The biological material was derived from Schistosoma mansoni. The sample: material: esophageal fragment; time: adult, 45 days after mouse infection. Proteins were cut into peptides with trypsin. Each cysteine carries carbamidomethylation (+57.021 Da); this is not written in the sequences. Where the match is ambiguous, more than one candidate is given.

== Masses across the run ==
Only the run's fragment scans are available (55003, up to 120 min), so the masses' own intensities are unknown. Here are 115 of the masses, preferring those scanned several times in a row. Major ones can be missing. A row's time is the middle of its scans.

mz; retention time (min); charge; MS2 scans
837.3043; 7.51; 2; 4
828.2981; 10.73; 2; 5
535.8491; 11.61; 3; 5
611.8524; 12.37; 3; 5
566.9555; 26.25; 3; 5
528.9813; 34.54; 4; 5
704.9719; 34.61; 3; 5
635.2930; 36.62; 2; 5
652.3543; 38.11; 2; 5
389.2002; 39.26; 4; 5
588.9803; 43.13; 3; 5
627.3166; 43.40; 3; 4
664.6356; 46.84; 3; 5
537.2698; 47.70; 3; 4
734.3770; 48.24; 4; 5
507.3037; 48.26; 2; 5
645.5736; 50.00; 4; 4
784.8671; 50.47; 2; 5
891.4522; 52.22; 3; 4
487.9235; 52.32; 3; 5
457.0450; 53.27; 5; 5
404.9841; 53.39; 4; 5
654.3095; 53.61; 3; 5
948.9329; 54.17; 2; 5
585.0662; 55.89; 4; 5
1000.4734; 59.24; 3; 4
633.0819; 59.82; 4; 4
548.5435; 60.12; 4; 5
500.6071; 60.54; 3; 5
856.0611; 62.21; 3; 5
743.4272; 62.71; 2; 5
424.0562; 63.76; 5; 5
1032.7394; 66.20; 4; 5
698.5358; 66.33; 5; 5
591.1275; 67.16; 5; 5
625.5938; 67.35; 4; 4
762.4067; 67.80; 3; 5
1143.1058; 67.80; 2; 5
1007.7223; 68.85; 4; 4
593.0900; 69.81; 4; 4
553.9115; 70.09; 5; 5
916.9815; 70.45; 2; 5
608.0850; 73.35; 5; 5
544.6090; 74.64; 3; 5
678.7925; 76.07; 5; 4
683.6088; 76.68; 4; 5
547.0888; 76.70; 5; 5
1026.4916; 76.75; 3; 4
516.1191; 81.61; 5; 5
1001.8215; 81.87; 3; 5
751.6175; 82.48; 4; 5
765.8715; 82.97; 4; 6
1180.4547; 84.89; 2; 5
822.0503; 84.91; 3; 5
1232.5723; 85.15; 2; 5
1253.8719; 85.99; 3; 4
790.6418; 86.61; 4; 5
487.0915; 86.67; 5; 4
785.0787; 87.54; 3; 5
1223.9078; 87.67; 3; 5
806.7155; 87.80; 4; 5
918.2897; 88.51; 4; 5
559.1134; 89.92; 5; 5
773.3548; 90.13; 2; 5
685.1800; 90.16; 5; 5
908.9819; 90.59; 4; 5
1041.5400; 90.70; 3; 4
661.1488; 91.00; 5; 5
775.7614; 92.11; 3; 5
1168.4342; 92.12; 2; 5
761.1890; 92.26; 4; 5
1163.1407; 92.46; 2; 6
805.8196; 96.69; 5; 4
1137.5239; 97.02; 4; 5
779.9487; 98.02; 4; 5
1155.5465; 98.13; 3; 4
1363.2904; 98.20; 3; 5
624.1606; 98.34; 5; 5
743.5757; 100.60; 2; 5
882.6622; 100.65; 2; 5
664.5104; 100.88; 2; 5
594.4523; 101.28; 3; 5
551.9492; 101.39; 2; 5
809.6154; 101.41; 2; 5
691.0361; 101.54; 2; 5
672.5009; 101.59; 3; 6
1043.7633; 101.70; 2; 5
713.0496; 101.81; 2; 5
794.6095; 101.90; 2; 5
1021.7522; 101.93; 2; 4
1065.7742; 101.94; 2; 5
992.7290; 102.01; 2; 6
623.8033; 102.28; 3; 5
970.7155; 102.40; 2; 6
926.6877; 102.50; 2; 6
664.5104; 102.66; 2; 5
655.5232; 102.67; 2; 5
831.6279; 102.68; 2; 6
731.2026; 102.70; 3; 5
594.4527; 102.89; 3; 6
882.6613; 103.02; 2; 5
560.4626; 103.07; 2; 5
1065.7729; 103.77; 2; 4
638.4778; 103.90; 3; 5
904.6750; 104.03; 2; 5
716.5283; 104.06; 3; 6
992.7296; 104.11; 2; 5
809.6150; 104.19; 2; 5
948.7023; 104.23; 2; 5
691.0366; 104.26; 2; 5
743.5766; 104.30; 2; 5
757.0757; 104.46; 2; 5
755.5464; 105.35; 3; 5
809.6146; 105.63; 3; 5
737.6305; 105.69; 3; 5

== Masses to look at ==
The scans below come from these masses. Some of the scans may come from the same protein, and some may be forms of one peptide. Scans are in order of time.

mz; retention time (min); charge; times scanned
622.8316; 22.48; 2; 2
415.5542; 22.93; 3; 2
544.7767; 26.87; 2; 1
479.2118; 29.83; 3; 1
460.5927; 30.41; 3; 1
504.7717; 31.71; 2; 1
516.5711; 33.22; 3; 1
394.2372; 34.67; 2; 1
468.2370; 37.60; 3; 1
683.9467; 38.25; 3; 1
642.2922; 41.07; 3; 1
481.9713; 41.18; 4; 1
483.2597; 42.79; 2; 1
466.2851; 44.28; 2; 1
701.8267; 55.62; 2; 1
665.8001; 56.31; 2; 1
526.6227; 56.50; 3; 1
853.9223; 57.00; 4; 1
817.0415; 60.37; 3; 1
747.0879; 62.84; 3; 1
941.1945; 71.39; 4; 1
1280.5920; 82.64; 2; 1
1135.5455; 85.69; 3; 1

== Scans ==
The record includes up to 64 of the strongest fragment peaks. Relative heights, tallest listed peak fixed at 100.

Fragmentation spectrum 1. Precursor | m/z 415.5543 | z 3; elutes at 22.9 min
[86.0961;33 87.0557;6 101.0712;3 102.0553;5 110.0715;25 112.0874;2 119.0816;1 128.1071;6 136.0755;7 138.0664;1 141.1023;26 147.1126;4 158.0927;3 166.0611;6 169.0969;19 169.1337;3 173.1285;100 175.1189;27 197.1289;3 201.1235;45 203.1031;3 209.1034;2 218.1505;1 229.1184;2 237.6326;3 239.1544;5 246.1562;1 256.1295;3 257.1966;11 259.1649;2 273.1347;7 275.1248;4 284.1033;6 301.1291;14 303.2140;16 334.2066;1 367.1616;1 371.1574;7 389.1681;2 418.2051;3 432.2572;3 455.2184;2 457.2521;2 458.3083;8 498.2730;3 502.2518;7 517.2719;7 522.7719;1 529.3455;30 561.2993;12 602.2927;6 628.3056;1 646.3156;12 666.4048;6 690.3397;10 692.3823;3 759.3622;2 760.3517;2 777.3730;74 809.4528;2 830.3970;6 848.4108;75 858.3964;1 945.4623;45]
Ion assignments: 175.1189 -> y1+ +R | 303.2140 -> y2+ +K | 432.2572 -> y3+ +E | 561.2993 -> y4+ +E | 690.3397 -> y5+ +E | 777.3730 -> y6+ +S | 848.4108 -> y7+ +A | 945.4623 -> y8+ +P | 522.7719 -> y9++ +V | 201.1235 -> b2+ +SI | 158.0927 -> y1-NH3+ | 759.3622 -> y6-H2O+ | 760.3517 -> y6-NH3+ | 830.3970 -> y7-H2O+ | 173.1285 -> a2+ | 141.1023 -> internal PA-CO | 169.0969 -> internal PA | 169.1337 -> internal VP-CO | 197.1289 -> internal VP | 256.1295 -> internal PAS | 86.0961 -> imm. L/I | 102.0553 -> imm. E | 112.0874 -> imm. R-NH3
Sequence: SIVPASEEEKR (very high)
Source protein: F-actin-capping protein subunit beta (A0A5K4F8V1)
Probable second peptide in the scan: HHNIVEVNER (3+, m/z 416.21): 275.1248 -> b2+ | 389.1681 -> b3+ | 418.2051 -> y3+ | 502.2518 -> b4+ | 517.2719 -> y4+ | 646.3156 -> y5+

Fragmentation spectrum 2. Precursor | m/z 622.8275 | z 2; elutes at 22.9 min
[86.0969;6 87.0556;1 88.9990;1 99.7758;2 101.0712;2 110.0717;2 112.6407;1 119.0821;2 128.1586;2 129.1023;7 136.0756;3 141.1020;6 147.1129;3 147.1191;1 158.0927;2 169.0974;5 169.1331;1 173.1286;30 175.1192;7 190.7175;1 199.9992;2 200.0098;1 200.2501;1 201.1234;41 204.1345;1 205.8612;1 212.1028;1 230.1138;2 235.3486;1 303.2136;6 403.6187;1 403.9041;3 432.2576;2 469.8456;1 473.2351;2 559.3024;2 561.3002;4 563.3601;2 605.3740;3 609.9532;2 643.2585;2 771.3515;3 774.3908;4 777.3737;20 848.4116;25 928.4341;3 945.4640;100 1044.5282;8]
The same neutral mass as scan 1, in a different charge state and at about the same time. The peaks in common include that scan's b2+, y1+, y2+, y3+, y4+, y6+, y7+ and y8+.
Ion assignments: 175.1192 -> y1+ +R | 303.2136 -> y2+ +K | 432.2576 -> y3+ +E | 561.3002 -> y4+ +E | 777.3737 -> y6+ +SE | 848.4116 -> y7+ +A | 945.4640 -> y8+ +P | 473.2351 -> y8++ | 1044.5282 -> y9+ +V | 201.1234 -> b2+ +SI | 158.0927 -> y1-NH3+ | 928.4341 -> y8-NH3+ | 173.1286 -> a2+ | 141.1020 -> internal PA-CO | 169.0974 -> internal PA | 643.2585 -> internal PASEEE | 86.0969 -> imm. L/I
Sequence: SIVPASEEEKR (very high)
Source protein: F-actin-capping protein subunit beta (A0A5K4F8V1)

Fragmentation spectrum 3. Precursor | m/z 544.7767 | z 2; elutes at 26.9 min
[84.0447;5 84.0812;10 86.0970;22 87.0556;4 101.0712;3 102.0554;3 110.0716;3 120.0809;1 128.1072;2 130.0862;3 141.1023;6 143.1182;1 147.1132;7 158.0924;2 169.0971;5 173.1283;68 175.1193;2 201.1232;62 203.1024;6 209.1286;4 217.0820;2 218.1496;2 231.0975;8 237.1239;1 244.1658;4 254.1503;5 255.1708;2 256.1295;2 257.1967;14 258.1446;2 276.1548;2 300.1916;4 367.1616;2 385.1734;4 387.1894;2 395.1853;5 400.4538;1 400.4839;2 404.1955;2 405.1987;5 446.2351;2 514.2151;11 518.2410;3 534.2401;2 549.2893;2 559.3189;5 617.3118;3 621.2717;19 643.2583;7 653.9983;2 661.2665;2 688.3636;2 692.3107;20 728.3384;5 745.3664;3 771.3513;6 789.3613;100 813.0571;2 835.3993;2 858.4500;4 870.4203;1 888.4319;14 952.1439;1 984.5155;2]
Against scan 2, this peptide measures about 156.10 Da lighter. The peaks in common include that scan's b2+. Shifted by that mass: scan 2's y2+ to 147.1132 (y1+ here), y3+ to 276.1548 (y2+ here), y4+ to 405.1987 (y3+ here), y6+ to 621.2717 (y5+ here), y7+ to 692.3107 (y6+ here).
Ion assignments: 147.1132 -> y1+ +K | 276.1548 -> y2+ +E | 405.1987 -> y3+ +E | 534.2401 -> y4+ +E | 621.2717 -> y5+ +S | 692.3107 -> y6+ +A | 789.3613 -> y7+ +P | 395.1853 -> y7++ | 888.4319 -> y8+ +V | 201.1232 -> b2+ +SI | 300.1916 -> b3+ +V | 130.0862 -> y1-NH3+ | 258.1446 -> y2-H2O+ | 387.1894 -> y3-H2O+ | 771.3513 -> y7-H2O+ | 870.4203 -> y8-H2O+ | 173.1283 -> a2+ | 141.1023 -> internal PA-CO | 169.0971 -> internal PA | 217.0820 -> internal SE | 256.1295 -> internal PAS | 385.1734 -> internal PASE | 514.2151 -> internal PASEE | 643.2583 -> internal PASEEE | 84.0447 -> imm. E-H2O | 84.0812 -> imm. K-NH3 | 86.0970 -> imm. L/I | 102.0554 -> imm. E
Sequence: SIVPASEEEK (very high)
Source protein: F-actin-capping protein subunit beta (A0A5K4F8V1)

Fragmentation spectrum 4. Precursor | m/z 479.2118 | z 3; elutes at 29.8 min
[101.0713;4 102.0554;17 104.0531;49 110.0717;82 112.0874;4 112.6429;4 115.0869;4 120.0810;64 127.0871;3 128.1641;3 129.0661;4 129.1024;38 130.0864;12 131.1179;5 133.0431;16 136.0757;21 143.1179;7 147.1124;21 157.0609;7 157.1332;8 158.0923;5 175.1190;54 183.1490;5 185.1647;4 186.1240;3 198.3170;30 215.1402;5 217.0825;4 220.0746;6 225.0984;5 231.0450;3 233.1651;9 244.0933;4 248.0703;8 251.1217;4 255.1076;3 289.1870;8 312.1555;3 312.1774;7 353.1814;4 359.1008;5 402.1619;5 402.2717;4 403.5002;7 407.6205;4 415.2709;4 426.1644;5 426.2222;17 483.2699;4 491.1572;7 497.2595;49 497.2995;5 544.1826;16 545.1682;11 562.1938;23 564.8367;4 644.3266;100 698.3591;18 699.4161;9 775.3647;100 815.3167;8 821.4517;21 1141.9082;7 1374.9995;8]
Ion assignments: 175.1190 -> y1+ +R | 312.1774 -> y2+ +H | 426.2222 -> y3+ +N | 497.2595 -> y4+ +A | 644.3266 -> y5+ +F | 775.3647 -> y6+ +M | 248.0703 -> b2+ +CS | 491.1572 -> b4+ +EN | 562.1938 -> b5+ +A | 158.0923 -> y1-NH3+ | 359.1008 -> b3-H2O+ | 544.1826 -> b5-H2O+ | 545.1682 -> b5-NH3+ | 133.0431 -> a1+ | 220.0746 -> a2+ | 217.0825 -> internal SE | 244.0933 -> internal EN | 402.1619 -> internal SENA | 102.0554 -> imm. E | 104.0531 -> imm. M | 110.0717 -> imm. H | 112.0874 -> imm. R-NH3 | 120.0810 -> imm. F
Sequence: CSENAVMFANHR (very high)
Source protein: Heterogeneous nuclear ribonucleoprotein l (Hnrnp l), putative (C4QB35)

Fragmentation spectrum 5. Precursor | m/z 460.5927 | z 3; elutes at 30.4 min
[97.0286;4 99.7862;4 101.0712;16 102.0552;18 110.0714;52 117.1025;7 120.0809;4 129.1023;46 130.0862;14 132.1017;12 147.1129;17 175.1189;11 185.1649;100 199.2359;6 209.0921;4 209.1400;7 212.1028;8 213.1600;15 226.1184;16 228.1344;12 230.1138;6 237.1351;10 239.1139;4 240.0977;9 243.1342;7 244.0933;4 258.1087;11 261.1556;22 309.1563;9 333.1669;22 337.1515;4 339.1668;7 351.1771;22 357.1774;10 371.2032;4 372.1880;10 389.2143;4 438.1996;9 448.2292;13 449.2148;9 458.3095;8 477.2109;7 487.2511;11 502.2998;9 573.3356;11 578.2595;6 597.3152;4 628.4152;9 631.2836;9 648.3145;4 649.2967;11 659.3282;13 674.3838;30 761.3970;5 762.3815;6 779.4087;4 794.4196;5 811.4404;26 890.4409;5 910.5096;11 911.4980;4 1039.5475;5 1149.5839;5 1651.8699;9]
Ion assignments: 147.1129 -> y1+ +K | 261.1556 -> y2+ +N | 389.2143 -> y3+ +Q | 502.2998 -> y4+ +L | 573.3356 -> y5+ +A | 674.3838 -> y6+ +T | 811.4404 -> y7+ +H | 910.5096 -> y8+ +V | 1039.5475 -> y9+ +E | 213.1600 -> b2+ +LV | 129.1023 -> y1-H2O+ | 130.0862 -> y1-NH3+ | 371.2032 -> y3-H2O+ | 372.1880 -> y3-NH3+ | 794.4196 -> y7-NH3+ | 185.1649 -> a2+ | 209.1400 -> internal VH-CO | 228.1344 -> internal VQ | 230.1138 -> internal QE-CO | 237.1351 -> internal VH | 239.1139 -> internal HT | 240.0977 -> internal QE-H2O | 258.1087 -> internal QE | 339.1668 -> internal VQE-H2O | 357.1774 -> internal VQE | 101.0712 -> imm. Q | 102.0552 -> imm. E | 110.0714 -> imm. H
Sequence: LVQEVHTALQNK (very high)
Source protein: F-actin-capping protein subunit beta (A0A5K4F8V1)

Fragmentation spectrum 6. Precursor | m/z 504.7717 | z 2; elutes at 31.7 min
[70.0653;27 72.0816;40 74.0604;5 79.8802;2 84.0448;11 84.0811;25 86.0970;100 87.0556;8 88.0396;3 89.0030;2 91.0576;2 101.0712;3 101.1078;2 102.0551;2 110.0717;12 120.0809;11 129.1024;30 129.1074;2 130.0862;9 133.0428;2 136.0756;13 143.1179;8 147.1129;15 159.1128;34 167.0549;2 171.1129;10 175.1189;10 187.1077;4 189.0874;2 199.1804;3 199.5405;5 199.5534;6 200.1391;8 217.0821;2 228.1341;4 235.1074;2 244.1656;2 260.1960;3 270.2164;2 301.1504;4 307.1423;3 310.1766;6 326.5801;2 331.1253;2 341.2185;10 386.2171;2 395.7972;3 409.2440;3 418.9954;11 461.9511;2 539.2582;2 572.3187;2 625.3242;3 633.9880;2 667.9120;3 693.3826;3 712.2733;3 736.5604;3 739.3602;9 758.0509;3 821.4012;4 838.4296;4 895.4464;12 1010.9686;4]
Ion assignments: 147.1129 -> y1+ +K | 310.1766 -> y2+ +Y | 409.2440 -> y3+ +V | 625.3242 -> y5+ +SE | 739.3602 -> y6+ +N | 838.4296 -> y7+ +V | 895.4464 -> y8+ +G | 171.1129 -> b2+ +IG | 129.1024 -> y1-H2O+ | 130.0862 -> y1-NH3+ | 821.4012 -> y7-NH3+ | 143.1179 -> a2+ | 189.0874 -> internal SE-CO | 217.0821 -> internal SE | 301.1504 -> internal VNS | 331.1253 -> internal NSE | 72.0816 -> imm. V | 84.0448 -> imm. E-H2O | 84.0811 -> imm. K-NH3 | 86.0970 -> imm. L/I | 87.0556 -> imm. N | 101.1078 -> imm. K | 102.0551 -> imm. E | 136.0756 -> imm. Y
Sequence: IGVNSEVYK (very high)
Source protein: Mannose-6-phosphate isomerase (A0A3Q0KIY2)

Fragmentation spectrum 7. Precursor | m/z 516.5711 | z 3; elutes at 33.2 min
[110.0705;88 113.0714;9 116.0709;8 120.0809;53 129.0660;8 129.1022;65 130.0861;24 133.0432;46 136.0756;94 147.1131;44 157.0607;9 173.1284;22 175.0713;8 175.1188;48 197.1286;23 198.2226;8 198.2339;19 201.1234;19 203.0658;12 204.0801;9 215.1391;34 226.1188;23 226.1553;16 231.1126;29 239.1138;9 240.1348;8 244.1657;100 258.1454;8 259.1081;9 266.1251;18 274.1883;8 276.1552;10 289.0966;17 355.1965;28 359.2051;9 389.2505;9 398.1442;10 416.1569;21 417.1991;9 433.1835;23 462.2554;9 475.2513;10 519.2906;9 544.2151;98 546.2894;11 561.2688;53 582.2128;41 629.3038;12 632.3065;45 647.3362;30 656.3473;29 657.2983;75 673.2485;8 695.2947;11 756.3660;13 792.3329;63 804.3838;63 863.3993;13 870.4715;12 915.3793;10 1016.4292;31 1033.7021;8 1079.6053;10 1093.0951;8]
Ion assignments: 147.1131 -> y1+ +K | 244.1657 -> y2+ +P | 561.2688 -> y5+ +GME | 632.3065 -> y6+ +A | 792.3329 -> y7+ +C | 416.1569 -> b3+ +YDH | 544.2151 -> b4+ +Q | 657.2983 -> b5+ +I | 756.3660 -> b6+ +V | 129.1022 -> y1-H2O+ | 130.0861 -> y1-NH3+ | 226.1553 -> y2-H2O+ | 355.1965 -> y3-H2O+ | 398.1442 -> b3-H2O+ | 629.3038 -> a5+ | 129.0660 -> internal AG | 266.1251 -> internal HQ | 289.0966 -> internal CAG | 110.0705 -> imm. H | 133.0432 -> imm. C(cam) | 136.0756 -> imm. Y
Sequence: YDHQIVCAGMEPK (very high)
Source protein: Dopamine N-acetyltransferase-like (G4LYW8)
Probable second peptide in the scan: LSTDPQSGLTAEQAK (3+, m/z 515.93): 201.1234 -> b2+ | 417.1991 -> b4+ | 475.2513 -> y4+ | 546.2894 -> y5+ | 647.3362 -> y6+

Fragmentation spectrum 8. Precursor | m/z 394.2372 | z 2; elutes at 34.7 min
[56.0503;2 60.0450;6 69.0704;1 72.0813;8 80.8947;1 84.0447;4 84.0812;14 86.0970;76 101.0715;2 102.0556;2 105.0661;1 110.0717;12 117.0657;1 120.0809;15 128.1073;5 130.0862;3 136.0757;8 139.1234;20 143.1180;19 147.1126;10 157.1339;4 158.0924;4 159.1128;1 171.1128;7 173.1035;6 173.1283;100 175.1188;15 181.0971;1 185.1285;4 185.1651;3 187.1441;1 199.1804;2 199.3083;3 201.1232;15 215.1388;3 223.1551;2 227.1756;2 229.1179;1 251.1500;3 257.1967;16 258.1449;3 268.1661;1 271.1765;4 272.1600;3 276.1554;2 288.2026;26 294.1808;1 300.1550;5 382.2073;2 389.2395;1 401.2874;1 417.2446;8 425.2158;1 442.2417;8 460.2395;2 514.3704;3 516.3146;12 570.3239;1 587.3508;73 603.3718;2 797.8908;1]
Ion assignments: 175.1188 -> y1+ +R | 288.2026 -> y2+ +I | 417.2446 -> y3+ +E | 516.3146 -> y4+ +V | 587.3508 -> y5+ +A | 294.1808 -> y5++ | 201.1232 -> b2+ +SI | 272.1600 -> b3+ +A | 158.0924 -> y1-NH3+ | 271.1765 -> y2-NH3+ | 570.3239 -> y5-NH3+ | 60.0450 -> a1+ | 173.1283 -> a2+ | 143.1180 -> internal AV-CO | 157.1339 -> internal IA-CO | 171.1128 -> internal AV | 185.1285 -> internal IA | 229.1179 -> internal VE | 300.1550 -> internal AVE | 72.0813 -> imm. V | 84.0447 -> imm. E-H2O | 86.0970 -> imm. L/I | 102.0556 -> imm. E
Sequence: SIAVEIR (very high)
Source protein: Putative alpha-glucosidase (A0A3Q0KD49)

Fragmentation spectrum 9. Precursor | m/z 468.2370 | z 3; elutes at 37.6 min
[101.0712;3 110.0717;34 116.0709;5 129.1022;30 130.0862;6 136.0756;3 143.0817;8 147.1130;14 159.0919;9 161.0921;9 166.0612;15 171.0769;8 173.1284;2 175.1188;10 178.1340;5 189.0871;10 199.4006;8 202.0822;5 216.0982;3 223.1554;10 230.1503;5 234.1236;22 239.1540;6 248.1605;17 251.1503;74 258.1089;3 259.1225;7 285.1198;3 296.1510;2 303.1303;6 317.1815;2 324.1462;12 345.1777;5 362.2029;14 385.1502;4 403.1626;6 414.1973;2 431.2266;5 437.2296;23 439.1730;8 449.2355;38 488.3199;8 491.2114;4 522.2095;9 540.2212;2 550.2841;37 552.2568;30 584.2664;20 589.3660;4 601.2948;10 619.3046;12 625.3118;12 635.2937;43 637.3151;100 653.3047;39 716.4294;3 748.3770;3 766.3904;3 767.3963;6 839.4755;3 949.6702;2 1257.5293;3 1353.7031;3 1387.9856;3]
Ion assignments: 147.1130 -> y1+ +K | 248.1605 -> y2+ +T | 362.2029 -> y3+ +N | 449.2355 -> y4+ +S | 550.2841 -> y5+ +T | 637.3151 -> y6+ +S | 251.1503 -> b2+ +LH | 437.2296 -> b3+ +W | 552.2568 -> b4+ +D | 653.3047 -> b5+ +T | 766.3904 -> b6+ +L | 129.1022 -> y1-H2O+ | 130.0862 -> y1-NH3+ | 230.1503 -> y2-H2O+ | 116.0709 -> y2-NH3++ | 345.1777 -> y3-NH3+ | 431.2266 -> y4-H2O+ | 619.3046 -> y6-H2O+ | 635.2937 -> b5-H2O+ | 748.3770 -> b6-H2O+ | 223.1554 -> a2+ | 625.3118 -> a5+ | 161.0921 -> internal ST-CO | 171.0769 -> internal ST-H2O | 189.0871 -> internal ST | 202.0822 -> internal SN | 216.0982 -> internal NT | 285.1198 -> internal TSN-H2O | 296.1510 -> internal HW-CO | 303.1303 -> internal TSN | 324.1462 -> internal HW | 385.1502 -> internal WDT-H2O | 403.1626 -> internal WDT | 439.1730 -> internal HWD | 540.2212 -> internal HWDT | 110.0717 -> imm. H | 159.0919 -> imm. W
Sequence: LHWDTLSTSNTK (very high)
Source protein: Mannose-6-phosphate isomerase (A0A3Q0KIY2)

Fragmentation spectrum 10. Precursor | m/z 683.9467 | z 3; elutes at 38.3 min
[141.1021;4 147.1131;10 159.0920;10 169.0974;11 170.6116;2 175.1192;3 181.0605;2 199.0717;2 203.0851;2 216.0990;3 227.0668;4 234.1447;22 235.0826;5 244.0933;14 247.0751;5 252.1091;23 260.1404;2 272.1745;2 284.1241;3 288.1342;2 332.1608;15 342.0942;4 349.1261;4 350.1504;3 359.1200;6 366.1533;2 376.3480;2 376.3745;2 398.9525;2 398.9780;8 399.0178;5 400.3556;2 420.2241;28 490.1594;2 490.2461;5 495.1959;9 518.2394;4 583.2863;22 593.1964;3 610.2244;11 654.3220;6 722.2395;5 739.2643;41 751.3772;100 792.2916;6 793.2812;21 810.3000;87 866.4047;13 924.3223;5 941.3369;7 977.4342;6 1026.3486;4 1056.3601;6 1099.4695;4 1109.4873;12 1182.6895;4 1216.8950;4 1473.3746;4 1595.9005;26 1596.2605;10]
Ion assignments: 147.1131 -> y1+ +K | 234.1447 -> y2+ +S | 420.2241 -> y3+ +W | 583.2863 -> y4+ +Y | 654.3220 -> y5+ +A | 751.3772 -> y6+ +P | 866.4047 -> y7+ +D | 1109.4873 -> y9+ +DQ | 252.1091 -> b2+ +NH | 366.1533 -> b3+ +N | 495.1959 -> b4+ +E | 610.2244 -> b5+ +D | 739.2643 -> b6+ +E | 810.3000 -> b7+ +A | 941.3369 -> b8+ +M | 1056.3601 -> b9+ +D | 977.4342 -> y8-NH3+ | 235.0826 -> b2-NH3+ | 349.1261 -> b3-NH3+ | 593.1964 -> b5-NH3+ | 722.2395 -> b6-NH3+ | 792.2916 -> b7-H2O+ | 793.2812 -> b7-NH3+ | 924.3223 -> b8-NH3+ | 141.1021 -> internal PA-CO | 169.0974 -> internal PA | 203.0851 -> internal AM | 216.0990 -> internal NE-CO | 244.0933 -> internal NE | 247.0751 -> internal MD | 284.1241 -> internal DPA | 332.1608 -> internal PAY | 350.1504 -> internal YW | 359.1200 -> internal NED | 490.1594 -> internal MDQD | 518.2394 -> internal PAYW | 159.0920 -> imm. W
Sequence: NHNEDEAMDQDPAYWSK (very high)
Source protein: Putative alpha-glucosidase (A0A3Q0KD49)

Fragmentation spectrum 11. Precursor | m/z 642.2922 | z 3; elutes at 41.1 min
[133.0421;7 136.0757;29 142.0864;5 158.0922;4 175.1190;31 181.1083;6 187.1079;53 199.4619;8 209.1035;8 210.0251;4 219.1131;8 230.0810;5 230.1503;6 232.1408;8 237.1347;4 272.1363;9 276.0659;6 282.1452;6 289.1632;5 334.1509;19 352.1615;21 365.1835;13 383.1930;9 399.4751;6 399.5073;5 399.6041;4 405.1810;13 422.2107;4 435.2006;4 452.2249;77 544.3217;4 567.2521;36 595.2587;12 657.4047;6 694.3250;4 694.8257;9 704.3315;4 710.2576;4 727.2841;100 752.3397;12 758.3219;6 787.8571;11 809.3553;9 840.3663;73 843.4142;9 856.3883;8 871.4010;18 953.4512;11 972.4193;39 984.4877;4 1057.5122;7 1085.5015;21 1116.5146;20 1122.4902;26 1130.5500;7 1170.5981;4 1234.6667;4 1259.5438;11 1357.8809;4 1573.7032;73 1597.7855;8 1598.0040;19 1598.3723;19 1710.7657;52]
Ion assignments: 175.1190 -> y1+ +R | 289.1632 -> y2+ +N | 452.2249 -> y3+ +Y | 567.2521 -> y4+ +D | 727.2841 -> y5+ +C | 840.3663 -> y6+ +L | 953.4512 -> y7+ +L | 1116.5146 -> y8+ +Y | 1573.7032 -> y12+ | 1710.7657 -> y13+ +H | 352.1615 -> b3+ +DVH | 694.3250 -> b6+ +ADR | 809.3553 -> b7+ +D | 405.1810 -> b7++ | 972.4193 -> b8+ +Y | 1085.5015 -> b9+ +L | 158.0922 -> y1-NH3+ | 272.1363 -> y2-NH3+ | 435.2006 -> y3-NH3+ | 710.2576 -> y5-NH3+ | 334.1509 -> b3-H2O+ | 187.1079 -> a2+ | 1057.5122 -> a9+ | 181.1083 -> internal HA-CO | 209.1035 -> internal HA | 237.1347 -> internal VH | 276.0659 -> internal CD | 133.0421 -> imm. C(cam) | 136.0757 -> imm. Y
Sequence: DVHADRDYLLCDYNR (very high)
Source protein: F-actin-capping protein subunit beta (A0A5K4F8V1)

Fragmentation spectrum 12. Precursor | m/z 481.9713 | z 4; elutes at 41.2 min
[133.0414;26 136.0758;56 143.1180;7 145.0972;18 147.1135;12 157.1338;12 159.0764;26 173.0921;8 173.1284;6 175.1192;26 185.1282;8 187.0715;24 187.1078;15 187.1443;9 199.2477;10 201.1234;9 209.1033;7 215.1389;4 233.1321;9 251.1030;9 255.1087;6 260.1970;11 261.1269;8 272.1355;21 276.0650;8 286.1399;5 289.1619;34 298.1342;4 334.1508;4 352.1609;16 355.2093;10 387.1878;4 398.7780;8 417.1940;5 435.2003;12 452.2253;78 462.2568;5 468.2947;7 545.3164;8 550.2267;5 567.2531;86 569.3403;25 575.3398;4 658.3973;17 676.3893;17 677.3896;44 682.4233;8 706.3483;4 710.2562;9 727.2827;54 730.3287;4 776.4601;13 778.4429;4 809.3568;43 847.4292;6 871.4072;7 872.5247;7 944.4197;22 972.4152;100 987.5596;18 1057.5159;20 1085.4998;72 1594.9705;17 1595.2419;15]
Same neutral mass as scan 11, at another charge and at about the same time. Recurring here: that scan's b7+, b8+, b9+, y1+, y2+, y3+, y4+ and y5+.
Ion assignments: 175.1192 -> y1+ +R | 289.1619 -> y2+ +N | 452.2253 -> y3+ +Y | 567.2531 -> y4+ +D | 727.2827 -> y5+ +C | 352.1609 -> b3+ +DVH | 809.3568 -> b7+ | 972.4152 -> b8+ +Y | 1085.4998 -> b9+ +L | 272.1355 -> y2-NH3+ | 435.2003 -> y3-NH3+ | 550.2267 -> y4-NH3+ | 710.2562 -> y5-NH3+ | 334.1508 -> b3-H2O+ | 187.1078 -> a2+ | 944.4197 -> a8+ | 209.1033 -> internal HA | 276.0650 -> internal CD | 133.0414 -> imm. C(cam) | 136.0758 -> imm. Y
Sequence: DVHADRDYLLCDYNR (very high)
Source protein: F-actin-capping protein subunit beta (A0A5K4F8V1)
Probable second peptide in the scan: DAVTISDLK (2+, m/z 481.26): 147.1135 -> y1+ | 187.0715 -> b2+ | 260.1970 -> y2+ | 286.1399 -> b3+ | 387.1878 -> b4+ | 462.2568 -> y4+ | 575.3398 -> y5+ | 676.3893 -> y6+

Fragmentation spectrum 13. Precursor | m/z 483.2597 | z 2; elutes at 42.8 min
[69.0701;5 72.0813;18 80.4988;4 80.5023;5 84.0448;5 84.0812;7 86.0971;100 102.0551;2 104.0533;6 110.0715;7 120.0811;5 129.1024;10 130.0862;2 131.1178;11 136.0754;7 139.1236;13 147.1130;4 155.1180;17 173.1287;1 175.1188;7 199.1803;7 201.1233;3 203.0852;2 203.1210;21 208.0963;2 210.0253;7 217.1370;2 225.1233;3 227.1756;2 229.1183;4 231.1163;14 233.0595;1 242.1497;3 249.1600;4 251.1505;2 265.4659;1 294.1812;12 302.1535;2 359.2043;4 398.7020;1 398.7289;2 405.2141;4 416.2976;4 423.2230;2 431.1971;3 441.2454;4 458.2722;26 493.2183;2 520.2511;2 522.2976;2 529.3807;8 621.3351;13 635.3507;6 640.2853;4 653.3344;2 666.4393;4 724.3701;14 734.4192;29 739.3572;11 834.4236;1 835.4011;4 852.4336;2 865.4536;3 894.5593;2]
Ion assignments: 147.1130 -> y1+ +K | 294.1812 -> y2+ +F | 423.2230 -> y3+ +E | 522.2976 -> y4+ +V | 653.3344 -> y5+ +M | 724.3701 -> y6+ +A | 852.4336 -> y7+ +Q | 242.1497 -> b2+ +IQ | 129.1024 -> y1-H2O+ | 130.0862 -> y1-NH3+ | 405.2141 -> y3-H2O+ | 834.4236 -> y7-H2O+ | 835.4011 -> y7-NH3+ | 225.1233 -> b2-NH3+ | 302.1535 -> internal AMV | 431.1971 -> internal AMVE | 72.0813 -> imm. V | 84.0448 -> imm. E-H2O | 84.0812 -> imm. K-NH3 | 86.0971 -> imm. L/I | 102.0551 -> imm. E | 104.0533 -> imm. M | 120.0811 -> imm. F
Sequence: IQAMVEFK (very high)
Source protein: Heterogeneous nuclear ribonucleoprotein l (Hnrnp l), putative (C4QB35)

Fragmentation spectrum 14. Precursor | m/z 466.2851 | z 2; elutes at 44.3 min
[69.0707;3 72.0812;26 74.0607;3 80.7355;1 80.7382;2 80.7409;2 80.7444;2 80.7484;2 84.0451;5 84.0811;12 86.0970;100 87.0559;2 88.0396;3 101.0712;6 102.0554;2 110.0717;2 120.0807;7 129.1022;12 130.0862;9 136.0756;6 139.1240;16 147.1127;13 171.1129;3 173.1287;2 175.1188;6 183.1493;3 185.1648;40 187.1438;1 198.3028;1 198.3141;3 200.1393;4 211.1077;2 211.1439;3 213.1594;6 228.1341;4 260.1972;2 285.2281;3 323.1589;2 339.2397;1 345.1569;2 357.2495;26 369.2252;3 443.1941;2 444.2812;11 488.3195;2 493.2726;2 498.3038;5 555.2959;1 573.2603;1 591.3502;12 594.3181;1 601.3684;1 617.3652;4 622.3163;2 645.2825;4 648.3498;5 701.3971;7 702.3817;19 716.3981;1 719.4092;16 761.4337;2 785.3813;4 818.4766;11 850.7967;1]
Ion assignments: 147.1127 -> y1+ +K | 260.1972 -> y2+ +L | 357.2495 -> y3+ +P | 444.2812 -> y4+ +S | 591.3502 -> y5+ +F | 719.4092 -> y6+ +Q | 818.4766 -> y7+ +V | 213.1594 -> b2+ +IV | 129.1022 -> y1-H2O+ | 130.0862 -> y1-NH3+ | 339.2397 -> y3-H2O+ | 701.3971 -> y6-H2O+ | 702.3817 -> y6-NH3+ | 185.1648 -> a2+ | 183.1493 -> internal PL-CO | 200.1393 -> internal VQ-CO | 211.1439 -> internal PL | 228.1341 -> internal VQ | 72.0812 -> imm. V | 84.0451 -> imm. Q-NH3 | 84.0811 -> imm. K-NH3 | 86.0970 -> imm. L/I | 101.0712 -> imm. Q | 120.0807 -> imm. F
Sequence: IVQFSPLK (very high)
Source protein: Mannose-6-phosphate isomerase (A0A3Q0KIY2)

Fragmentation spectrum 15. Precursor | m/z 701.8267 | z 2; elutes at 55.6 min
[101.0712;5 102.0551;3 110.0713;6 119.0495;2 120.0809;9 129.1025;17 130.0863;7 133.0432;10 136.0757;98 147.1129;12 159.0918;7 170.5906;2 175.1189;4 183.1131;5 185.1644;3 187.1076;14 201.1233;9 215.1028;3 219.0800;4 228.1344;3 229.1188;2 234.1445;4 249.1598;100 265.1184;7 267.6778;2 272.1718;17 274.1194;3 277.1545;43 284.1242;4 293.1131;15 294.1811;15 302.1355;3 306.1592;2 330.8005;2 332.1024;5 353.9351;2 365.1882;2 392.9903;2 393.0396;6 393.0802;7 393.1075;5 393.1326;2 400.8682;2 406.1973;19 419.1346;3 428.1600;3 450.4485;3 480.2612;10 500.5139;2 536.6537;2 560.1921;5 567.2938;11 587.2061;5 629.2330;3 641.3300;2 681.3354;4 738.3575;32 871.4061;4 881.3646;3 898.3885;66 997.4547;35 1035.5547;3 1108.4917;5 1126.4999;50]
Ion assignments: 147.1129 -> y1+ +K | 294.1811 -> y2+ +F | 480.2612 -> y3+ +W | 567.2938 -> y4+ +S | 681.3354 -> y5+ +N | 738.3575 -> y6+ +G | 898.3885 -> y7+ +C | 997.4547 -> y8+ +V | 1126.4999 -> y9+ +E | 277.1545 -> b2+ +LY | 406.1973 -> b3+ +E | 129.1025 -> y1-H2O+ | 130.0863 -> y1-NH3+ | 881.3646 -> y7-NH3+ | 1108.4917 -> y9-H2O+ | 249.1598 -> a2+ | 201.1233 -> internal EV-CO | 229.1188 -> internal EV | 265.1184 -> internal YE-CO | 274.1194 -> internal SW | 293.1131 -> internal YE | 332.1024 -> internal CGN | 419.1346 -> internal CGNS | 102.0551 -> imm. E | 120.0809 -> imm. F | 133.0432 -> imm. C(cam) | 136.0757 -> imm. Y | 159.0918 -> imm. W
Sequence: LYEVCGNSWFK (very high)
Source protein: Dopamine N-acetyltransferase-like (G4LYW8)

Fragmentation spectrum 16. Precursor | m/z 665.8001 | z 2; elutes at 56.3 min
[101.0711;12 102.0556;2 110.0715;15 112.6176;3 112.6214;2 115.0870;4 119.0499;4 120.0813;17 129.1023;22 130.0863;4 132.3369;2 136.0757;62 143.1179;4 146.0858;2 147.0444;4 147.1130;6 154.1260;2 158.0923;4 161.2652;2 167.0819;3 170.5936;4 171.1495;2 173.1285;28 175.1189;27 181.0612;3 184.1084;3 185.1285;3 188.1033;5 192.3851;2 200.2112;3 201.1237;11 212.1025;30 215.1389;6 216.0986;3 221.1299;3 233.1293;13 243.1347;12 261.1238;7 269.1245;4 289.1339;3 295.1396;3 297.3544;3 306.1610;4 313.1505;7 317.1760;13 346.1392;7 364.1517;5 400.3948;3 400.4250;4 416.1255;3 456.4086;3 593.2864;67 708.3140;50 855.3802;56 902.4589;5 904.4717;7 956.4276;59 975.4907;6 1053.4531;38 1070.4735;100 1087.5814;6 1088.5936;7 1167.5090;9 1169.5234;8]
Ion assignments: 175.1189 -> y1+ +R | 306.1610 -> y2+ +M | 593.2864 -> y4+ +TW | 708.3140 -> y5+ +D | 855.3802 -> y6+ +F | 956.4276 -> y7+ +T | 1070.4735 -> y8+ +N | 261.1238 -> b2+ +YP | 158.0923 -> y1-NH3+ | 289.1339 -> y2-NH3+ | 1053.4531 -> y8-NH3+ | 233.1293 -> a2+ | 184.1084 -> internal PN-CO | 188.1033 -> internal NT-CO | 212.1025 -> internal PN | 216.0986 -> internal NT | 295.1396 -> internal PNT-H2O | 313.1505 -> internal PNT | 346.1392 -> internal TFD-H2O | 364.1517 -> internal TFD | 120.0813 -> imm. F | 136.0757 -> imm. Y
Sequence: YPNTFDTWMR (very high)
Source protein: Putative alpha-glucosidase (A0A3Q0KD49)

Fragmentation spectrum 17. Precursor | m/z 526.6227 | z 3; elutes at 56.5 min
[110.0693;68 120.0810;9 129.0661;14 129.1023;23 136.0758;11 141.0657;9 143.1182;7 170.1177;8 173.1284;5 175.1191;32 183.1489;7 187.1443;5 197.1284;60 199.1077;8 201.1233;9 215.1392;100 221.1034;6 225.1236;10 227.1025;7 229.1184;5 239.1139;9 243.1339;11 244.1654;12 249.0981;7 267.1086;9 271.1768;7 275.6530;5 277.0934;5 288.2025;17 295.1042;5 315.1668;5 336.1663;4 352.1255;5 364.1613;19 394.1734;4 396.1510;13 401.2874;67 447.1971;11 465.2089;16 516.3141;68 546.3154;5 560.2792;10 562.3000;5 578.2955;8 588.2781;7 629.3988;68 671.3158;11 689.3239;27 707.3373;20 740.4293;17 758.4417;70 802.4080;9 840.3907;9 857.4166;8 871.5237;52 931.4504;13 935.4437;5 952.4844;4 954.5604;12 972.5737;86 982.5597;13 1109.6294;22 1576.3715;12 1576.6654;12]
Ion assignments: 175.1191 -> y1+ +R | 288.2025 -> y2+ +I | 401.2874 -> y3+ +L | 516.3141 -> y4+ +D | 629.3988 -> y5+ +L | 758.4417 -> y6+ +E | 871.5237 -> y7+ +L | 972.5737 -> y8+ +T | 1109.6294 -> y9+ +H | 243.1339 -> b2+ +EL | 707.3373 -> b6+ | 271.1768 -> y2-NH3+ | 740.4293 -> y6-H2O+ | 954.5604 -> y8-H2O+ | 546.3154 -> y9-H2O++ | 225.1236 -> b2-H2O+ | 588.2781 -> b5-H2O+ | 689.3239 -> b6-H2O+ | 802.4080 -> b7-H2O+ | 931.4504 -> b8-H2O+ | 215.1392 -> a2+ | 199.1077 -> internal PE-CO | 201.1233 -> internal LD-CO | 221.1034 -> internal HT-H2O | 227.1025 -> internal PE | 229.1184 -> internal LD | 239.1139 -> internal HT | 249.0981 -> internal EH-H2O | 267.1086 -> internal EH | 364.1613 -> internal PEH | 465.2089 -> internal PEHT | 578.2955 -> internal PEHTL | 110.0693 -> imm. H
Sequence: ELPEHTLELDLIR (very high)
Source protein: Heterogeneous nuclear ribonucleoprotein l (Hnrnp l), putative (C4QB35)

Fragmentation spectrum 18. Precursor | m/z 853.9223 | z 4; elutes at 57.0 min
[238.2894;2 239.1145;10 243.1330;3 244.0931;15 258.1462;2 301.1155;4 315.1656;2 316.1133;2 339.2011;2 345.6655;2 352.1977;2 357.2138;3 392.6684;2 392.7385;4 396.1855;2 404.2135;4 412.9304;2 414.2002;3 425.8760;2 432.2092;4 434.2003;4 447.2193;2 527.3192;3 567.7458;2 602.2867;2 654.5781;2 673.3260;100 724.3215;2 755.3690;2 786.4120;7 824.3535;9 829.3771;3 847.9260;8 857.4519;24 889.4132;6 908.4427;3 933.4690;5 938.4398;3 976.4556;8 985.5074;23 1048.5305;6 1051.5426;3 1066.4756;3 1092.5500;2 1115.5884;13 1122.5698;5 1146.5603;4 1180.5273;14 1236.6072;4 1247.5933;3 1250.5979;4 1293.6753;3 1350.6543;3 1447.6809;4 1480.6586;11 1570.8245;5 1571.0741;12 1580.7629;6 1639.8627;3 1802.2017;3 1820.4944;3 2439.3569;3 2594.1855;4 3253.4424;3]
Ion assignments: 673.3260 -> y6+ | 786.4120 -> y7+ +I | 857.4519 -> y8+ +A | 985.5074 -> y9+ +Q | 1122.5698 -> y10+ +H | 1236.6072 -> y11+ +N | 755.3690 -> y13++ +LC | 1580.7629 -> y14+ +A | 933.4690 -> y17++ +TAL | 432.2092 -> b5+ | 1247.5933 -> b12+ | 1447.6809 -> b14+ +EA | 244.0931 -> b3-H2O+ | 301.1155 -> b4-H2O+ | 414.2002 -> b5-H2O+ | 404.2135 -> a5+ | 258.1462 -> internal SGL | 316.1133 -> internal DEA | 357.2138 -> internal SGLV
Sequence: SSSGLVEWGTKDEAVTALALCNHQAIPNTEGR at M+1 (high)
Source protein: Heterogeneous nuclear ribonucleoprotein l (Hnrnp l), putative (C4QB35)

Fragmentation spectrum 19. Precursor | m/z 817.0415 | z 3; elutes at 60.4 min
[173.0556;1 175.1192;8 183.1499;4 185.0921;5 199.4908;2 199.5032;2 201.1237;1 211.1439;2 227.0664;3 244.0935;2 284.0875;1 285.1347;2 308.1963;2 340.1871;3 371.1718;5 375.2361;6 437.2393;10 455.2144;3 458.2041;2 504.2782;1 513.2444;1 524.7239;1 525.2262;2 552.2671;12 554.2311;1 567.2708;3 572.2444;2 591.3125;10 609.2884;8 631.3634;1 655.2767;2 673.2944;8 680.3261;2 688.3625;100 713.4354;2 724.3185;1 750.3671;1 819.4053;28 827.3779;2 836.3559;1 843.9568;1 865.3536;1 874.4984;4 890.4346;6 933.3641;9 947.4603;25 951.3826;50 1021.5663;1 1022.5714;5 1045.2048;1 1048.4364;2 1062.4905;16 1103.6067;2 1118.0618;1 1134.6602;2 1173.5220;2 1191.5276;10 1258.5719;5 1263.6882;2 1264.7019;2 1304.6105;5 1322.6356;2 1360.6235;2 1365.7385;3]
Ion assignments: 175.1192 -> y1+ +R | 375.2361 -> y3+ +SL | 504.2782 -> y4+ +E | 591.3125 -> y5+ +S | 688.3625 -> y6+ +P | 819.4053 -> y7+ +M | 890.4346 -> y8+ +A | 947.4603 -> y9+ +G | 1062.4905 -> y10+ +D | 1191.5276 -> y11+ +E | 1304.6105 -> y12+ +L | 185.0921 -> b2+ +SP | 371.1718 -> b3+ +W | 458.2041 -> b4+ +S | 572.2444 -> b5+ +N | 673.2944 -> b6+ +T | 836.3559 -> b7+ +Y | 951.3826 -> b8+ +D | 1048.4364 -> b9+ +P | 1258.5719 -> b11+ +PL | 1173.5220 -> y11-H2O+ | 554.2311 -> b5-H2O+ | 655.2767 -> b6-H2O+ | 933.3641 -> b8-H2O+ | 173.0556 -> internal DG | 183.1499 -> internal PL-CO | 201.1237 -> internal SL | 211.1439 -> internal PL | 244.0935 -> internal DGA | 308.1963 -> internal PPL | 340.1871 -> internal PLE | 437.2393 -> internal PPLE | 455.2144 -> internal PLED | 552.2671 -> internal PPLED | 609.2884 -> internal PPLEDG
Sequence: SPWSNTYDPPLEDGAMPSESLR (very high)
Source protein: F-actin-capping protein subunit beta (A0A5K4F8V1)

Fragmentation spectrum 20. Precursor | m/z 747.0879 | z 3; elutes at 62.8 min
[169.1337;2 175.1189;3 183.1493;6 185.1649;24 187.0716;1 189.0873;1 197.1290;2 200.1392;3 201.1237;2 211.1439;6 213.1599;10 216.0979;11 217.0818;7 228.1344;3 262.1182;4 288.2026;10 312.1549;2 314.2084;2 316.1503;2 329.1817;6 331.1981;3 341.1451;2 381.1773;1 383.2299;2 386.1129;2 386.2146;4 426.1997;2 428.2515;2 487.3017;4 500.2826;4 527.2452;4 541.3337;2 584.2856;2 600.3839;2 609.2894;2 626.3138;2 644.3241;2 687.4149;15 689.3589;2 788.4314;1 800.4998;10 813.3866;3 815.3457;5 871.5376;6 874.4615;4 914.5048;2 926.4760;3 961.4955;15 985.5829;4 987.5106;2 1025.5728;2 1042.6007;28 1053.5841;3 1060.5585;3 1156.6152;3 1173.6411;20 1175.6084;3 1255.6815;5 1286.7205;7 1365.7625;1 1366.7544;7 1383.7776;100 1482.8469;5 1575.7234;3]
Ion assignments: 331.1981 -> y3+ +PSK | 487.3017 -> y4+ +R | 600.3839 -> y5+ +I | 687.4149 -> y6+ +S | 800.4998 -> y7+ +L | 871.5376 -> y8+ +A | 985.5829 -> y9+ +N | 1042.6007 -> y10+ +G | 1173.6411 -> y11+ +M | 1286.7205 -> y12+ +L | 1383.7776 -> y13+ +P | 1482.8469 -> y14+ +V | 213.1599 -> b2+ +VI | 314.2084 -> b3+ +T | 428.2515 -> b4+ +N | 541.3337 -> b5+ +L | 1025.5728 -> y10-NH3+ | 1156.6152 -> y11-NH3+ | 1365.7625 -> y13-H2O+ | 1366.7544 -> y13-NH3+ | 185.1649 -> a2+ | 169.1337 -> internal VP-CO | 183.1493 -> internal PL-CO | 189.0873 -> internal SE-CO | 197.1290 -> internal VP | 200.1392 -> internal NL-CO | 201.1237 -> internal LS | 211.1439 -> internal PL | 216.0979 -> internal TN | 217.0818 -> internal SE | 228.1344 -> internal NL | 316.1503 -> internal SEV | 329.1817 -> internal ITN | 584.2856 -> internal PLMGNA
Sequence: VITNLSEVPLMGNALSIRPSK (very high)
Source protein: Heterogeneous nuclear ribonucleoprotein l (Hnrnp l), putative (C4QB35)
Probable second peptide in the scan: GLFNVSSSSLPDLR (2+, m/z 746.39): 175.1189 -> y1+ | 288.2026 -> y2+ | 500.2826 -> y4+ | 874.4615 -> y8+ | 961.4955 -> y9+ | 1060.5585 -> y10+

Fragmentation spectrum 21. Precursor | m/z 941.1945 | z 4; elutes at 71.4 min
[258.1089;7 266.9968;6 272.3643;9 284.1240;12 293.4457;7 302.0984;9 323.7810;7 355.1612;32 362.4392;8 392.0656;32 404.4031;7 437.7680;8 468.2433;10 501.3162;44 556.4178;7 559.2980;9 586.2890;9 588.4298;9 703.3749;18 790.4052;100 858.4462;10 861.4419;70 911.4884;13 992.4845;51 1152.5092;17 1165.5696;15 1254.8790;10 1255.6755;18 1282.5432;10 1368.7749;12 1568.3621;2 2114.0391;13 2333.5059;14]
Ion assignments: 501.3162 -> y4+ | 703.3749 -> y6+ +SD | 790.4052 -> y7+ +S | 861.4419 -> y8+ +A | 992.4845 -> y9+ +M | 1152.5092 -> y10+ +C | 258.1089 -> internal GEA | 284.1240 -> internal PGE | 355.1612 -> internal PGEA | 468.2433 -> internal PGEAI | 559.2980 -> internal PNLPH
Sequence: LSPGEAIFLEPNLPHAYLSGDCVECMASSDNVIR (low)
Source protein: Mannose-6-phosphate isomerase (A0A3Q0KIY2), if the peptide is right

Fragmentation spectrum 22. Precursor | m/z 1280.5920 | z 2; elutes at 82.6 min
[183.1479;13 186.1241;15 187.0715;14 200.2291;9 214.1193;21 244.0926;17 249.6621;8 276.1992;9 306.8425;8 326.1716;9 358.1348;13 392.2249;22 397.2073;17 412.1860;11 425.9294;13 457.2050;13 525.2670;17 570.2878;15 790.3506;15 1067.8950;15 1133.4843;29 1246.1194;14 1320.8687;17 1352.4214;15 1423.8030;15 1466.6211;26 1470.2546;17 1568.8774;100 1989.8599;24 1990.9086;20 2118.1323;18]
Ion assignments: 790.3506 -> y6+ | 1133.4843 -> y9+ +DID | 1466.6211 -> y11+ +WF | 1990.9086 -> y16+ | 214.1193 -> b2+ +NV | 457.2050 -> b5+ +DAG | 570.2878 -> b6+ +I | 186.1241 -> a2+ | 244.0926 -> internal DAG | 326.1716 -> internal PID | 397.2073 -> internal PIDA | 525.2670 -> internal PIDAQ
Sequence: NVDAGIPIDAQWFDIDYMDAYK (high)
Source protein: Putative alpha-glucosidase (A0A3Q0KD49)

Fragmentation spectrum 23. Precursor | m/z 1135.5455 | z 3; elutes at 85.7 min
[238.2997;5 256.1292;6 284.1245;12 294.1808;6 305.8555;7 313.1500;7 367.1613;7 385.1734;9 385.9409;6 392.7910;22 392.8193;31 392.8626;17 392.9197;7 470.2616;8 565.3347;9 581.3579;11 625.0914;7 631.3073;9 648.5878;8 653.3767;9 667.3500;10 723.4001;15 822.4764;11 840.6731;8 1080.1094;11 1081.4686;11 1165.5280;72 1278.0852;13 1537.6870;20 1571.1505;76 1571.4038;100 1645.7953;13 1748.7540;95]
Ion assignments: 294.1808 -> y2+ +FK | 1165.5280 -> y9+ | 1748.7540 -> y14+ | 470.2616 -> b5+ | 565.3347 -> b6-H2O+ | 723.4001 -> b8-H2O+ | 822.4764 -> b9-H2O+ | 256.1292 -> internal GTP | 284.1245 -> internal PGE | 385.1734 -> internal PGET | 631.3073 -> internal PGETVF
Sequence: TGTPILGTVWPGETVFPDFSHPSAEDWWFK (low)
Source protein: Putative alpha-glucosidase (A0A3Q0KD49), if the peptide is right

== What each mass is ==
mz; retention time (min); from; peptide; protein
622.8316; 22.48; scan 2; SIVPASEEEKR; F-actin-capping protein subunit beta (A0A5K4F8V1)
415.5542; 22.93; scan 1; SIVPASEEEKR; F-actin-capping protein subunit beta (A0A5K4F8V1)
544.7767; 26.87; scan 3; SIVPASEEEK; F-actin-capping protein subunit beta (A0A5K4F8V1)
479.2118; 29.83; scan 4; CSENAVMFANHR; Heterogeneous nuclear ribonucleoprotein l (Hnrnp l), putative (C4QB35)
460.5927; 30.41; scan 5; LVQEVHTALQNK; F-actin-capping protein subunit beta (A0A5K4F8V1)
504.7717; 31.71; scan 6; IGVNSEVYK; Mannose-6-phosphate isomerase (A0A3Q0KIY2)
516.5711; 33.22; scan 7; YDHQIVCAGMEPK; Dopamine N-acetyltransferase-like (G4LYW8)
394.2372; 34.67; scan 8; SIAVEIR; Putative alpha-glucosidase (A0A3Q0KD49)
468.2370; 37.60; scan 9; LHWDTLSTSNTK; Mannose-6-phosphate isomerase (A0A3Q0KIY2)
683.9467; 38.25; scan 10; NHNEDEAMDQDPAYWSK; Putative alpha-glucosidase (A0A3Q0KD49)
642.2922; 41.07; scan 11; DVHADRDYLLCDYNR; F-actin-capping protein subunit beta (A0A5K4F8V1)
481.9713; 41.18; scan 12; DVHADRDYLLCDYNR; F-actin-capping protein subunit beta (A0A5K4F8V1)
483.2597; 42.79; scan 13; IQAMVEFK; Heterogeneous nuclear ribonucleoprotein l (Hnrnp l), putative (C4QB35)
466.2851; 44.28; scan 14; IVQFSPLK; Mannose-6-phosphate isomerase (A0A3Q0KIY2)
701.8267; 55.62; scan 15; LYEVCGNSWFK; Dopamine N-acetyltransferase-like (G4LYW8)
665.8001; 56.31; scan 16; YPNTFDTWMR; Putative alpha-glucosidase (A0A3Q0KD49)
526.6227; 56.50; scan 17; ELPEHTLELDLIR; Heterogeneous nuclear ribonucleoprotein l (Hnrnp l), putative (C4QB35)
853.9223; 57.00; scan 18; SSSGLVEWGTKDEAVTALALCNHQAIPNTEGR at M+1; Heterogeneous nuclear ribonucleoprotein l (Hnrnp l), putative (C4QB35)
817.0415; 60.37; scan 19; SPWSNTYDPPLEDGAMPSESLR; F-actin-capping protein subunit beta (A0A5K4F8V1)
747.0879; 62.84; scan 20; VITNLSEVPLMGNALSIRPSK; Heterogeneous nuclear ribonucleoprotein l (Hnrnp l), putative (C4QB35)
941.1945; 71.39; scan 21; LSPGEAIFLEPNLPHAYLSGDCVECMASSDNVIR (uncertain); Mannose-6-phosphate isomerase (A0A3Q0KIY2), if the peptide is right
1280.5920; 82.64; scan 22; NVDAGIPIDAQWFDIDYMDAYK; Putative alpha-glucosidase (A0A3Q0KD49)
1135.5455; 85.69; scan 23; TGTPILGTVWPGETVFPDFSHPSAEDWWFK (uncertain); Putative alpha-glucosidase (A0A3Q0KD49), if the peptide is right

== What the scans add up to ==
- Scans 1, 2, 3, 5, 11, 12 and 19: 5 peptides of F-actin-capping protein subunit beta (A0A5K4F8V1). These scans cover residues 86-100, 107-128, 283-293 and 296-307 of its 310 residues.
- Scans 4, 13, 17, 18 and 20: 5 peptides of Heterogeneous nuclear ribonucleoprotein l (Hnrnp l), putative (C4QB35). These scans cover residues 34-46, 83-94, 163-170, 362-382 and 470-501 of its 544 residues.
- Scans 6, 9 and 14: 3 peptides of Mannose-6-phosphate isomerase (A0A3Q0KIY2). These scans cover residues 16-24, 379-386 and 403-414 of its 477 residues. Scan 21 may belong here too.
- Scans 7 and 15: 2 peptides of Dopamine N-acetyltransferase-like (G4LYW8). These scans cover residues 84-96 and 253-263 of its 280 residues.
- Scans 8, 10, 16 and 22: 4 peptides of Putative alpha-glucosidase (A0A3Q0KD49). These scans cover residues 105-111, 212-221, 337-358 and 623-639 of its 899 residues. Scan 23 may belong here too.